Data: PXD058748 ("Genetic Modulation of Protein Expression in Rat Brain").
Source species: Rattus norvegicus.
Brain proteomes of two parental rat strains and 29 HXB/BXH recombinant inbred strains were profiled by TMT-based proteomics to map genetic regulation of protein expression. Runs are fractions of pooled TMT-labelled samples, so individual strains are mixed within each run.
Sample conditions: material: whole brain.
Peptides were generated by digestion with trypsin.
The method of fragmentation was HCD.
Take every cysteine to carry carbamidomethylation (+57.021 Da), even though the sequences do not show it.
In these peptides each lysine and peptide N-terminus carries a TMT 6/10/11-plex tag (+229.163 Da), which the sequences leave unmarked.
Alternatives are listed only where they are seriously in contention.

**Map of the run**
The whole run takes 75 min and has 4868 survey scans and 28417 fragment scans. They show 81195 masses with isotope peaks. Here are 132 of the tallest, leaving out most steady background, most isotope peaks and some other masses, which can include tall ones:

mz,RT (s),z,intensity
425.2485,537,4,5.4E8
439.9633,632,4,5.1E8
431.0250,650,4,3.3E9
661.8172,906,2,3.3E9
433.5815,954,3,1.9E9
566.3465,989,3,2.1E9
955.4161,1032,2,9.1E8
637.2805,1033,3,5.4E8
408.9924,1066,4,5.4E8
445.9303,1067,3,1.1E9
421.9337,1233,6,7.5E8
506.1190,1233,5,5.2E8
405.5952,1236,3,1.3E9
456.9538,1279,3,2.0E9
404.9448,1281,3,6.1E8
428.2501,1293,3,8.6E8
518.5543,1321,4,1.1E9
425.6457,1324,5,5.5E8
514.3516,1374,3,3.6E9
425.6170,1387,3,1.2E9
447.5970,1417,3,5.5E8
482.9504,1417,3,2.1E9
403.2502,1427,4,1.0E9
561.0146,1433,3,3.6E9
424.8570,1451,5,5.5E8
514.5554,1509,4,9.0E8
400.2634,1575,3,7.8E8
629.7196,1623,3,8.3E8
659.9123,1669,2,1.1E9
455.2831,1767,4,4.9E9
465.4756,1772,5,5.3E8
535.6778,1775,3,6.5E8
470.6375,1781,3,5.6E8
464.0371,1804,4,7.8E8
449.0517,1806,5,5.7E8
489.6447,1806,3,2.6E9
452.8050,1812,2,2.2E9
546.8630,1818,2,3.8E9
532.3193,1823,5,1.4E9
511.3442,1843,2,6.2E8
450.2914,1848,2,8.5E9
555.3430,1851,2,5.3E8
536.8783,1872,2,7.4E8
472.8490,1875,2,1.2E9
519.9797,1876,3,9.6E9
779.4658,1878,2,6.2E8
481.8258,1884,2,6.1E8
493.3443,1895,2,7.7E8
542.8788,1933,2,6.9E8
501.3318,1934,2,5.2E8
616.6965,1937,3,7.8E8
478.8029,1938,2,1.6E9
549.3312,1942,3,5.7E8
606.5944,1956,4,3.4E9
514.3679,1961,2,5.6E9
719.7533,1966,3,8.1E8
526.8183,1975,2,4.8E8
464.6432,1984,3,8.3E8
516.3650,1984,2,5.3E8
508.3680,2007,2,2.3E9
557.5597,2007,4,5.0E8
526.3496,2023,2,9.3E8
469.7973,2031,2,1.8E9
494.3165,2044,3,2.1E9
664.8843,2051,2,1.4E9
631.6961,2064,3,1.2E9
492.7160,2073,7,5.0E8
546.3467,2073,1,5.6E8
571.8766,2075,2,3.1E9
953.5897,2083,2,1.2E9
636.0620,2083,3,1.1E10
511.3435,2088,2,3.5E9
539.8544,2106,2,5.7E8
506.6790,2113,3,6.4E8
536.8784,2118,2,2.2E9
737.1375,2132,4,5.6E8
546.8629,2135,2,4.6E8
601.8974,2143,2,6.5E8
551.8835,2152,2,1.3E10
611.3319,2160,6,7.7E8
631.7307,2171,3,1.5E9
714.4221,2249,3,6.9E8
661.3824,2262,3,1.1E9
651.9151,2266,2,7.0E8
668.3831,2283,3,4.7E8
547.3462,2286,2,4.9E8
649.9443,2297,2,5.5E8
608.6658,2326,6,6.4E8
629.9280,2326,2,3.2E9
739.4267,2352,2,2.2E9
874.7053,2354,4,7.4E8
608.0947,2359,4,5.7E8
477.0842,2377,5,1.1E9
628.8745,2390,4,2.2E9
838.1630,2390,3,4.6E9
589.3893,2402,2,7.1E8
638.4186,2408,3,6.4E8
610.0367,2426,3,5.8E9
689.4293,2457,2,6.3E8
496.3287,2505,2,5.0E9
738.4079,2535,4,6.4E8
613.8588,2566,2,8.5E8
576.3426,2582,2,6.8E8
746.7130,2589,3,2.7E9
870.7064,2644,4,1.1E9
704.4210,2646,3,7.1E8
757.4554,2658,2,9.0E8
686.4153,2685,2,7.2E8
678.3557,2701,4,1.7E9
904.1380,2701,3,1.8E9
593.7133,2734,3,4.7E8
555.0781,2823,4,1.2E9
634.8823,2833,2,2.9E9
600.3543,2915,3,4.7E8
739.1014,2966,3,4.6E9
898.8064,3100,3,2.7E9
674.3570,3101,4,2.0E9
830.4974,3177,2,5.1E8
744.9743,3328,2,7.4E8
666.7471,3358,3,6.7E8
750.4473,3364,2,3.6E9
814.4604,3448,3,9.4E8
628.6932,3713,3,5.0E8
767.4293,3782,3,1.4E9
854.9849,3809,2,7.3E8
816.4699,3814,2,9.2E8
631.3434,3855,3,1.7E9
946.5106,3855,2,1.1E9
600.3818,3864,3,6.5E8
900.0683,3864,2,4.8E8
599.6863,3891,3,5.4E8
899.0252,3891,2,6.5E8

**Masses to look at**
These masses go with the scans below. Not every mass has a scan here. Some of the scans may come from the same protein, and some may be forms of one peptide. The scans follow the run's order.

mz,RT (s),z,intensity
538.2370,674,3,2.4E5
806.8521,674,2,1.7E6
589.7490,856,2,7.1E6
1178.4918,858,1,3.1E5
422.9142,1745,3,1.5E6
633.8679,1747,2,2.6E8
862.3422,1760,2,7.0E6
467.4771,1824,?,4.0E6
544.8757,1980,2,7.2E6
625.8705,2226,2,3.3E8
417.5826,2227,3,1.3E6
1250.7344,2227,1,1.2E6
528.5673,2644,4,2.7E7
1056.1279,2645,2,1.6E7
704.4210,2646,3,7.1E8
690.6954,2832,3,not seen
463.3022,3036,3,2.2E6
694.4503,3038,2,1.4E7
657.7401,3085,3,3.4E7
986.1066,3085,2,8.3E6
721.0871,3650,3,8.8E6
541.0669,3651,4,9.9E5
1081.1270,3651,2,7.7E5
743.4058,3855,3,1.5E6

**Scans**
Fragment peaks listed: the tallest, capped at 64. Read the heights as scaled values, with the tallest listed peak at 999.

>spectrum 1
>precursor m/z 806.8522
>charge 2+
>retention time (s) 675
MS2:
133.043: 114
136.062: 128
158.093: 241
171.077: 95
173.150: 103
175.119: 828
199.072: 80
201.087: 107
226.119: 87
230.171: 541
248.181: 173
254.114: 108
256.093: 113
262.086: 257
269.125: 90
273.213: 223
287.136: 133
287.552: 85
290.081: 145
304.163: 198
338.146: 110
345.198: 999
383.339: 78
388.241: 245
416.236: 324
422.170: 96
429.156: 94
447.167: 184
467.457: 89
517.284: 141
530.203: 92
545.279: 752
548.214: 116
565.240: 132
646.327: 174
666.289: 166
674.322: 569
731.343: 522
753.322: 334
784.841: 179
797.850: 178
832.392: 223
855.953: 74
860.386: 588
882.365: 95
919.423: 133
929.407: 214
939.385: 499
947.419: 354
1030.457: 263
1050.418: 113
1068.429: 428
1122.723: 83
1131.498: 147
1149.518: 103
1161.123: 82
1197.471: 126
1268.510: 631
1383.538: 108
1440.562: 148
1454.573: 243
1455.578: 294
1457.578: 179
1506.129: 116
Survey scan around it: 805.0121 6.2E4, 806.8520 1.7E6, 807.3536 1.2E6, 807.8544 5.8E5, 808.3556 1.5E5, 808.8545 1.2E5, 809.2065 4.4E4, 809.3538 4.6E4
Best hit: DAEEGESTTCER (confidence 99%)
Source protein: Nesprin-2 (Syne2, A0A8I5ZNW6)
Fragment ions: 175.119 (y1), 304.163 (y2), 565.240 (y4), 666.289 (y5), 753.322 (y6), 882.365 (y7), 939.385 (y8), 1068.429 (y9), 1197.471 (y10), 1268.510 (y11), 345.198 (b1), 416.236 (b2), 545.279 (b3), 674.322 (b4), 731.343 (b5), 860.386 (b6), 947.419 (b7), 1149.518 (b9), 158.093 (y1-NH3), 287.136 (y2-NH3), 447.167 (y3-NH3), 548.214 (y4-NH3), 1050.418 (y9-H2O), 929.407 (b7-H2O), 1030.457 (b8-H2O), 1131.498 (b9-H2O), 388.241 (a2), 517.284 (a3), 646.327 (a4), 832.392 (a6), 919.423 (a7), 797.850 (precursor-H2O 2+), 201.087 (int(AE)), 262.086 (int(TC)), 290.081 (int(CE)), 133.043 (imm(C(cam))), 230.171 (tag ion)

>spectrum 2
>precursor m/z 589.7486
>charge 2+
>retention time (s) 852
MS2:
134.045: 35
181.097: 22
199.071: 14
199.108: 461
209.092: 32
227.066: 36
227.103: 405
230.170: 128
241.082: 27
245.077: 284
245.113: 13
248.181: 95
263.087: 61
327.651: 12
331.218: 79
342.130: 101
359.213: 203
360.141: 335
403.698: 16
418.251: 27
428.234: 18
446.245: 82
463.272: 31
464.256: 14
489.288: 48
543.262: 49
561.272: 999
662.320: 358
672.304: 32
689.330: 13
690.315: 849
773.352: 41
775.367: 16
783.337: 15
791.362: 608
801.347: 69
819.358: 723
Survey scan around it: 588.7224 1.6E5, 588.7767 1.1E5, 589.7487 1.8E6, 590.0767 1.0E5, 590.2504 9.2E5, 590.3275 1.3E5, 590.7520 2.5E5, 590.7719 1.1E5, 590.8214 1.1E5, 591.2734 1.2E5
Best hit: ESDEEPED (confidence 99%)
Source protein: DIS3-like exonuclease 2 (Dis3l2, A0A0G2K6W6)
Fragment ions: 134.045 (y1), 263.087 (y2), 360.141 (y3), 359.213 (b1), 446.245 (b2), 561.272 (b3), 690.315 (b4), 819.358 (b5), 245.077 (y2-H2O), 342.130 (y3-H2O), 428.234 (b2-H2O), 543.262 (b3-H2O), 672.304 (b4-H2O), 801.347 (b5-H2O), 331.218 (a1), 418.251 (a2), 662.320 (a4), 791.362 (a5), 199.108 (int(EP-CO)), 209.092 (int(EP-H2O)), 227.103 (int(EP)), 230.170 (tag ion)

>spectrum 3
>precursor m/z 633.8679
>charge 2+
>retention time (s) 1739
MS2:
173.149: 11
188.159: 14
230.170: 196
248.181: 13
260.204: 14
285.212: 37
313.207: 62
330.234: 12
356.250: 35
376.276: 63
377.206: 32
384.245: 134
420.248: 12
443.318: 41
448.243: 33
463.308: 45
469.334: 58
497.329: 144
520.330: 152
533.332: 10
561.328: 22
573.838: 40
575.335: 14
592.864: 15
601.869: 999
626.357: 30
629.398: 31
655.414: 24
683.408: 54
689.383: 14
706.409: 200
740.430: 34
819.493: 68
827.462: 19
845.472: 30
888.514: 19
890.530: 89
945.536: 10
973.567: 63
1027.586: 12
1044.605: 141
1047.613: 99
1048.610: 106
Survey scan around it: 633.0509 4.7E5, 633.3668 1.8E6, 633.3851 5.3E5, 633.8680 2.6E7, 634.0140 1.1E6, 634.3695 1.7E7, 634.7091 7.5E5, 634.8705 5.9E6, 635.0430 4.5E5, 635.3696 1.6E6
Best hit: M(ox)AIWGSK (confidence 99%)
Source protein: Glutathione S-transferase Mu 7 (Gstm7, P08009)
Fragment ions: 376.276 (y1), 463.308 (y2), 520.330 (y3), 706.409 (y4), 819.493 (y5), 890.530 (y6), 377.206 (b1), 448.243 (b2), 561.328 (b3), 689.383 (y4-NH3), 384.245 (b2-CH4SO), 497.329 (b3-CH4SO), 683.408 (b4-CH4SO), 740.430 (b5-CH4SO), 827.462 (b6-CH4SO), 420.248 (a2), 533.332 (a3), 601.869 (precursor-CH4SO 2+), 230.170 (tag ion)

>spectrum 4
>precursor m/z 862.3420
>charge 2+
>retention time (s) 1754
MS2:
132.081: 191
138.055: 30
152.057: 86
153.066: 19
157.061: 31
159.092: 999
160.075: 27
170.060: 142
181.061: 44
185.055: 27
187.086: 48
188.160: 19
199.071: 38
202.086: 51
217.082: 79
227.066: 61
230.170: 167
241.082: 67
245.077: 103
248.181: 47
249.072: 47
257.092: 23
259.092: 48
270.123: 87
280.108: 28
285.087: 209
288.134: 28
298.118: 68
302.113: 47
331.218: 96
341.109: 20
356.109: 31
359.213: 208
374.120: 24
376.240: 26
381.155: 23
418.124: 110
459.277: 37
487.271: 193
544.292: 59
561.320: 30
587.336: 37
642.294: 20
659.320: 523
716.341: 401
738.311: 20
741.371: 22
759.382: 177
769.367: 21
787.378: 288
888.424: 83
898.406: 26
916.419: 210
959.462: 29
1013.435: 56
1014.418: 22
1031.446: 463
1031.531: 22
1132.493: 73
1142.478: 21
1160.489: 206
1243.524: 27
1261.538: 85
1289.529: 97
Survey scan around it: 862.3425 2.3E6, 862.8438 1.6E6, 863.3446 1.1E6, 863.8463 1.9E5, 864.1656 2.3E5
Best hit: EQGDGAEDEEWDD (confidence 99%)
Source protein: Arpin (Arpin, A0A8I5ZPJ3)
Fragment ions: 249.072 (y2), 359.213 (b1), 487.271 (b2), 544.292 (b3), 659.320 (b4), 716.341 (b5), 787.378 (b6), 916.419 (b7), 1031.446 (b8), 1160.489 (b9), 1289.529 (b10), 642.294 (b4-NH3), 769.367 (b6-H2O), 898.406 (b7-H2O), 1013.435 (b8-H2O), 1014.418 (b8-NH3), 1142.478 (b9-H2O), 331.218 (a1), 459.277 (a2), 759.382 (a6), 888.424 (a7), 1132.493 (a9), 1261.538 (a10), 217.082 (int(ED-CO)), 227.066 (int(ED-H2O)), 241.082 (int(EE-H2O)), 245.077 (int(ED)), 259.092 (int(EE)), 302.113 (int(WD)), 356.109 (int(EDE-H2O)), 374.120 (int(EDE)), 159.092 (imm(W)), 230.170 (tag ion)

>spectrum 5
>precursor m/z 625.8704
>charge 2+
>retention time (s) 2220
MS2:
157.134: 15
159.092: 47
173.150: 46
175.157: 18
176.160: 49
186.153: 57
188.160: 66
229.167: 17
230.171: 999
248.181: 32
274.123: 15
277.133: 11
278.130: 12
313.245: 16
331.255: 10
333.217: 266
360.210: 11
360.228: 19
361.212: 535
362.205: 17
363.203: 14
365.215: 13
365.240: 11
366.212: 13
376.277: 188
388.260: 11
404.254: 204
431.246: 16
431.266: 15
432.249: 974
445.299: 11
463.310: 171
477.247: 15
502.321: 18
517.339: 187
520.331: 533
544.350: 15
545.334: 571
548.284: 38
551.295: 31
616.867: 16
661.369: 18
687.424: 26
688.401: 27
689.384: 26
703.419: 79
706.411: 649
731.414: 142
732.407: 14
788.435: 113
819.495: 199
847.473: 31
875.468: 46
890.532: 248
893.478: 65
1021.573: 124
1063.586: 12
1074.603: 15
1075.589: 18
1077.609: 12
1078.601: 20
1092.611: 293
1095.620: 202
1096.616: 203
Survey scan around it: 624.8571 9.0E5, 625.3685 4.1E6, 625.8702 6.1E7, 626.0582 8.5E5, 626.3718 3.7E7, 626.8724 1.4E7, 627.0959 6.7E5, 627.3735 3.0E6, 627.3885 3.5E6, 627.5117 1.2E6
Against scan 3, the neutral mass is about 15.99 Da lighter. Shared peaks include scan 3's y1, y2, y3, y4, y5 and y6. Shifted by that mass: scan 3's b1 to 361.212, b2 to 432.249, b3 to 545.334.
Best hit: MAIWGSK (confidence 99%)
Source protein: Glutathione S-transferase Mu 7 (Gstm7, P08009)
Fragment ions: 376.277 (y1), 463.310 (y2), 520.331 (y3), 706.411 (y4), 819.495 (y5), 890.532 (y6), 361.212 (b1), 432.249 (b2), 545.334 (b3), 731.414 (b4), 788.435 (b5), 875.468 (b6), 445.299 (y2-H2O), 502.321 (y3-H2O), 688.401 (y4-H2O), 689.384 (y4-NH3), 333.217 (a1), 404.254 (a2), 517.339 (a3), 703.419 (a4), 847.473 (a6), 616.867 (precursor-H2O 2+), 159.092 (imm(W)), 230.171 (tag ion)

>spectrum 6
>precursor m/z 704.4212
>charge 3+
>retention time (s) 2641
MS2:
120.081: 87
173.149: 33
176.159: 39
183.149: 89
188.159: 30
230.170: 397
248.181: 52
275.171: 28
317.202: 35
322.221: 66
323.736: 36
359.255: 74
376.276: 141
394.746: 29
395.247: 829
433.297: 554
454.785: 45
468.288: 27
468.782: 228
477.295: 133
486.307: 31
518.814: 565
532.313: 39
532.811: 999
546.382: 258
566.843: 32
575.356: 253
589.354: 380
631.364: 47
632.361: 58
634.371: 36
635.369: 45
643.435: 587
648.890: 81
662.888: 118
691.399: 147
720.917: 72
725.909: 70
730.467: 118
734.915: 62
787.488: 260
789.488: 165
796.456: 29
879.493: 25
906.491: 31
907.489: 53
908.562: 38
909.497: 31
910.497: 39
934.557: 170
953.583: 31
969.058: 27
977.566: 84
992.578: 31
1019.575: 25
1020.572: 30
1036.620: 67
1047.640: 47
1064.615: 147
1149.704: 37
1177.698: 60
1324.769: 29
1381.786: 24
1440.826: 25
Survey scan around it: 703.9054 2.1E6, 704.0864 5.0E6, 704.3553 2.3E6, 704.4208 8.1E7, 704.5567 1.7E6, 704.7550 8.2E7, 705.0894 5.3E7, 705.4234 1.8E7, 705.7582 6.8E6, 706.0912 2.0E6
Best hit: SKDFQLFGSPLGK (confidence 99%)
Source protein: Serotransferrin (Tf, P12346)
Fragment ions: 376.276 (y1), 433.297 (y2), 546.382 (y3), 643.435 (y4), 322.221 (y4 2+), 730.467 (y5), 787.488 (y6), 934.557 (y7), 1047.640 (y8), 317.202 (b1), 789.488 (b3), 395.247 (b3 2+), 468.782 (b4 2+), 1064.615 (b5), 532.811 (b5 2+), 1177.698 (b6), 589.354 (b6 2+), 1324.769 (b7), 662.888 (b7 2+), 1381.786 (b8), 691.399 (b8 2+), 734.915 (b9 2+), 725.909 (b9-H2O 2+), 1036.620 (a5), 1149.704 (a6), 120.081 (imm(F)), 230.170 (tag ion)

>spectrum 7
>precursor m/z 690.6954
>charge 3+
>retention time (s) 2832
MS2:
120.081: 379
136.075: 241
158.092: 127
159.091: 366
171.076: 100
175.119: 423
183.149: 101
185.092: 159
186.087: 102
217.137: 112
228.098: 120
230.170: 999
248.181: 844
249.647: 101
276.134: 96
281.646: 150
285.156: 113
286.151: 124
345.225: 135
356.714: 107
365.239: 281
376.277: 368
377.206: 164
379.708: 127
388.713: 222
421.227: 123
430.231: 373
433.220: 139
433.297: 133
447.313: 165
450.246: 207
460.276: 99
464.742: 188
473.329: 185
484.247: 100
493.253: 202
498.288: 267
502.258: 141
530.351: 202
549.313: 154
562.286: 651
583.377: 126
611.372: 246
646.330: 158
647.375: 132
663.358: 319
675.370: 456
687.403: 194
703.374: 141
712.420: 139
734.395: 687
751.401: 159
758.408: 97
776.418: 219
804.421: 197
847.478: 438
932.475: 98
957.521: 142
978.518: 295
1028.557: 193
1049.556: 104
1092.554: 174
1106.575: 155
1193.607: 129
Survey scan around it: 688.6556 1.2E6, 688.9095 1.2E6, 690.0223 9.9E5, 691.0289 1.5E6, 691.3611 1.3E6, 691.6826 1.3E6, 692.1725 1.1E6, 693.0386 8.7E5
Best hit: M(ox)GQLTTSGAMLANVFQR (confidence 99%)
Source protein: RAB11-binding protein RELCH (Relch, A0A8I5ZRA1)
Fragment ions: 175.119 (y1), 450.246 (y3), 549.313 (y4), 663.358 (y5), 734.395 (y6), 847.478 (y7), 978.518 (y8), 1049.556 (y9), 1106.575 (y10), 1193.607 (y11), 377.206 (b1), 562.286 (b3), 675.370 (b4), 776.418 (b5), 1092.554 (b9), 158.092 (y1-NH3), 286.151 (y2-NH3), 433.220 (y3-NH3), 646.330 (y5-NH3), 498.288 (b3-CH4SO), 611.372 (b4-CH4SO), 712.420 (b5-CH4SO), 758.408 (b5-H2O), 957.521 (b8-CH4SO), 1028.557 (b9-CH4SO), 647.375 (a4), 285.156 (int(ANV)), 120.081 (imm(F)), 230.170 (tag ion)

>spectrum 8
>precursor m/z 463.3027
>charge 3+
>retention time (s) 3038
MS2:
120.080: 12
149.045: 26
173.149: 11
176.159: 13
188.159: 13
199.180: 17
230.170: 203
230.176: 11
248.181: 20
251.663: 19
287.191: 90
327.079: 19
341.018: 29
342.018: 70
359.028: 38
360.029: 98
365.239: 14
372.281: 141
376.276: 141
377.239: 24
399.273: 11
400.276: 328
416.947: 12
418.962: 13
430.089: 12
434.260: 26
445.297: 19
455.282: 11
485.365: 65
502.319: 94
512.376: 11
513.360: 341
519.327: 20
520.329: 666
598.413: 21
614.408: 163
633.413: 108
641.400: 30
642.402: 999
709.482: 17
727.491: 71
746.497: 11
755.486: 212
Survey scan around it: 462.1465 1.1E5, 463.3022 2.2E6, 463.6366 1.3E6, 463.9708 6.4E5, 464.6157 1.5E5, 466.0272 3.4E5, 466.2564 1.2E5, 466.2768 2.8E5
Best hit: GIIELLGSK (confidence 99%)
Source protein: ubiquitinyl hydrolase 1 (Usp24, A0A8I6A2B7)
Fragment ions: 376.276 (y1), 520.329 (y3), 633.413 (y4), 746.497 (y5), 287.191 (b1), 400.276 (b2), 513.360 (b3), 642.402 (b4), 755.486 (b5), 445.297 (y2-H2O), 502.319 (y3-H2O), 251.663 (y3-H2O 2+), 365.239 (y5-NH3 2+), 372.281 (a2), 485.365 (a3), 614.408 (a4), 727.491 (a5), 230.170 (tag ion)

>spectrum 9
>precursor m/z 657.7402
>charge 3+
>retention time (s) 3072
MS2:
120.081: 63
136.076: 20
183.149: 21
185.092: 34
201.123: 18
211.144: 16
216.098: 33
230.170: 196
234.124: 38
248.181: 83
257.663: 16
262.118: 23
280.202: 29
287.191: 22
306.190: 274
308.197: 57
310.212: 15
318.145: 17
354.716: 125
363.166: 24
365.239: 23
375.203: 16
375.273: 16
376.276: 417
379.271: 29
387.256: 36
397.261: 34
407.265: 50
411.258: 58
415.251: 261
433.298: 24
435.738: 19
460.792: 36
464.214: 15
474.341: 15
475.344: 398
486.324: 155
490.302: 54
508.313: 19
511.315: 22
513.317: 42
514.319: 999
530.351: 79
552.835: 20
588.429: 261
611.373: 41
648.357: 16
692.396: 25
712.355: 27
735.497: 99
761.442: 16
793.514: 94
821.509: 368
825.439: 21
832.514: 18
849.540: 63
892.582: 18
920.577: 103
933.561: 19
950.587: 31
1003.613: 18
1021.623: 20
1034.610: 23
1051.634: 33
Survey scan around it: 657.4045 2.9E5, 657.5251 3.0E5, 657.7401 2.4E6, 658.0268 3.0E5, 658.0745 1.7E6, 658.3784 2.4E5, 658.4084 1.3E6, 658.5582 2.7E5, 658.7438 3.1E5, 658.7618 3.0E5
Best hit: GQVPPLVTTNFLVK (confidence 99%)
Source protein: SEC24 homolog C, COPII coat complex component (Sec24c, A0A0G2K626)
Fragment ions: 376.276 (y1), 475.344 (y2), 588.429 (y3), 735.497 (y4), 849.540 (y5), 950.587 (y6), 1051.634 (y7), 287.191 (b1), 415.251 (b2), 514.319 (b3), 611.373 (b4), 821.509 (b6), 920.577 (b7), 1021.623 (b8), 832.514 (y5-NH3), 933.561 (y6-NH3), 1034.610 (y7-NH3), 1003.613 (b8-H2O), 387.256 (a2), 486.324 (a3), 793.514 (a6), 892.582 (a7), 183.149 (int(PL-CO)), 201.123 (int(VT)), 211.144 (int(PL)), 216.098 (int(TN)), 234.124 (int(NF-CO)), 262.118 (int(NF)), 308.197 (int(PPL)), 310.212 (int(PLV)), 363.166 (int(TNF)), 375.203 (int(NFL)), 407.265 (int(VPPL)), 411.258 (int(PLVT)), 464.214 (int(TTNF)), 508.313 (int(PPLVT)), 120.081 (imm(F)), 230.170 (tag ion)

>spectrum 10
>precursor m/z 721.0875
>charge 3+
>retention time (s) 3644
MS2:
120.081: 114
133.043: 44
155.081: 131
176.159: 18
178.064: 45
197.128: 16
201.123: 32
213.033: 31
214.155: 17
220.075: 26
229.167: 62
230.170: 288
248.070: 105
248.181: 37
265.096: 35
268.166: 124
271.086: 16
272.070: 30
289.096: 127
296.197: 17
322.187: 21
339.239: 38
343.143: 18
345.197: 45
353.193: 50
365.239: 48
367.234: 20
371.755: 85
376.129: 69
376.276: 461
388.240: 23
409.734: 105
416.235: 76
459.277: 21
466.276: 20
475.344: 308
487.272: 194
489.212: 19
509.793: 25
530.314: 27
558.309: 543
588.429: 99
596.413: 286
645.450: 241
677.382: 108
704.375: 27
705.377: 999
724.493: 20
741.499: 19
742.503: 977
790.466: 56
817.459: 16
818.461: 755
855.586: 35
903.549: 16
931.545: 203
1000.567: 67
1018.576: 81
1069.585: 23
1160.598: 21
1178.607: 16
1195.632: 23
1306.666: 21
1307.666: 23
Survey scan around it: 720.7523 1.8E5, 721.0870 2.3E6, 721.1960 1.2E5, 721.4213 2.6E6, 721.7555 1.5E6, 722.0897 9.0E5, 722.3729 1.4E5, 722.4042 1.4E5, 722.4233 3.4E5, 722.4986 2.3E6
Best hit: DAAAFLLSCQIPGLVK (confidence 99%)
Source protein: Clustered mitochondria protein homolog (Cluh, A0A0U1RRV5)
Fragment ions: 376.276 (y1), 475.344 (y2), 588.429 (y3), 645.450 (y4), 742.503 (y5), 371.755 (y5 2+), 855.586 (y6), 345.197 (b1), 416.235 (b2), 487.272 (b3), 558.309 (b4), 705.377 (b5), 818.461 (b6), 931.545 (b7), 1018.576 (b8), 1178.607 (b9), 1306.666 (b10), 1000.567 (b8-H2O), 1160.598 (b9-H2O), 388.240 (a2), 459.277 (a3), 530.314 (a4), 677.382 (a5), 790.466 (a6), 903.549 (a7), 155.081 (int(PG)), 201.123 (int(LS)), 220.075 (int(SC-CO)), 248.070 (int(SC)), 268.166 (int(IPG)), 289.096 (int(CQ)), 367.234 (int(PGLV)), 376.129 (int(SCQ)), 489.212 (int(LSCQ)), 120.081 (imm(F)), 133.043 (imm(C(cam))), 230.170 (tag ion), 1307.666 (b10 isotope)

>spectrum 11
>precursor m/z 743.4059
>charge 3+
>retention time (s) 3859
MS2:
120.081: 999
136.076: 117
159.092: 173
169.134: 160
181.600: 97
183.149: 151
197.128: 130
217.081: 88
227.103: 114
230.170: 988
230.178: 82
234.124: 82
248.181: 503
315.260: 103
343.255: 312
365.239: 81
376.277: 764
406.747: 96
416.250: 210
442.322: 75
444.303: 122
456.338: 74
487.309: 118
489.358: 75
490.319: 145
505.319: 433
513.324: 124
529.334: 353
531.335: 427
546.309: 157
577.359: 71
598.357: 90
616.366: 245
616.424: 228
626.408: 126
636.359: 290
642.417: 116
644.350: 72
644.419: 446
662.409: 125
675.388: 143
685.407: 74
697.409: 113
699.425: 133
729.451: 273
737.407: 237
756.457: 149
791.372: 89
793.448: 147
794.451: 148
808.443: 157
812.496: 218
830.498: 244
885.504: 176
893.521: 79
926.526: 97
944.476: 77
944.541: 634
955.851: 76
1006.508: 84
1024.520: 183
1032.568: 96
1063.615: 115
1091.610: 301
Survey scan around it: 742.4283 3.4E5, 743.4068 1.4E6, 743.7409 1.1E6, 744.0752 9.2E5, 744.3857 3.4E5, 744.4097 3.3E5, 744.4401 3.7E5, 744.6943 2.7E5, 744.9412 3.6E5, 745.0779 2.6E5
Best hit: WISLTNFISEATMEK (confidence 99%)
Source protein: Protein AAR2 homolog (Aar2, A0A0G2K0P7)
Fragment ions: 376.277 (y1), 505.319 (y2), 636.359 (y3), 737.407 (y4), 808.443 (y5), 1024.520 (y7), 416.250 (b1), 529.334 (b2), 616.366 (b3), 729.451 (b4), 830.498 (b5), 944.541 (b6), 1091.610 (b7), 487.309 (y2-H2O), 1006.508 (y7-H2O), 598.357 (b3-H2O), 926.526 (b6-H2O), 1063.615 (a7), 217.081 (int(SE)), 120.081 (imm(F)), 159.092 (imm(W)), 230.170 (tag ion)

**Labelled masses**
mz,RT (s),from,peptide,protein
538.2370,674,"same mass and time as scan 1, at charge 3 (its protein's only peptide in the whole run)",DAEEGESTTCER,Syne2 (rests on one peptide)
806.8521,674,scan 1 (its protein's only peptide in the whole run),DAEEGESTTCER,Syne2 (rests on one peptide)
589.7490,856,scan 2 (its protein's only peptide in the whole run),ESDEEPED,Dis3l2 (rests on one peptide)
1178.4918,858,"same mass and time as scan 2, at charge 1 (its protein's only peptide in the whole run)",ESDEEPED,Dis3l2 (rests on one peptide)
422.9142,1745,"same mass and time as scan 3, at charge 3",M(ox)AIWGSK,Gstm7
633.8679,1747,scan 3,M(ox)AIWGSK,Gstm7
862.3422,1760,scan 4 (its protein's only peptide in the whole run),EQGDGAEDEEWDD,Arpin (rests on one peptide)
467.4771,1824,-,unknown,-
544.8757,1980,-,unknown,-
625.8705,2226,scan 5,MAIWGSK,Gstm7
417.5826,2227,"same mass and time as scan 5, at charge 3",MAIWGSK,Gstm7
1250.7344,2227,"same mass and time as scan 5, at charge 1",MAIWGSK,Gstm7
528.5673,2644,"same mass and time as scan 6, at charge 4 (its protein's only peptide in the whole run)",SKDFQLFGSPLGK,Tf (rests on one peptide)
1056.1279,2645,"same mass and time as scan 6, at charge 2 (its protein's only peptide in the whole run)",SKDFQLFGSPLGK,Tf (rests on one peptide)
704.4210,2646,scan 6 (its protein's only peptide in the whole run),SKDFQLFGSPLGK,Tf (rests on one peptide)
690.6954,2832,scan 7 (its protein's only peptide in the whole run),M(ox)GQLTTSGAMLANVFQR,Relch (rests on one peptide)
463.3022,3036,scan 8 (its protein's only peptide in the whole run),GIIELLGSK,Usp24 (rests on one peptide)
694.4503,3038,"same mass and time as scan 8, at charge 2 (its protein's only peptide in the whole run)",GIIELLGSK,Usp24 (rests on one peptide)
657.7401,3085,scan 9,GQVPPLVTTNFLVK,Sec24c
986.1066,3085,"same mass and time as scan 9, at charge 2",GQVPPLVTTNFLVK,Sec24c
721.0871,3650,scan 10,DAAAFLLSCQIPGLVK,Cluh
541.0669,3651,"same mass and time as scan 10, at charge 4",DAAAFLLSCQIPGLVK,Cluh
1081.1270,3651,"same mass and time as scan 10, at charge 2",DAAAFLLSCQIPGLVK,Cluh
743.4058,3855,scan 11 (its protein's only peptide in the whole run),WISLTNFISEATMEK,Aar2 (rests on one peptide)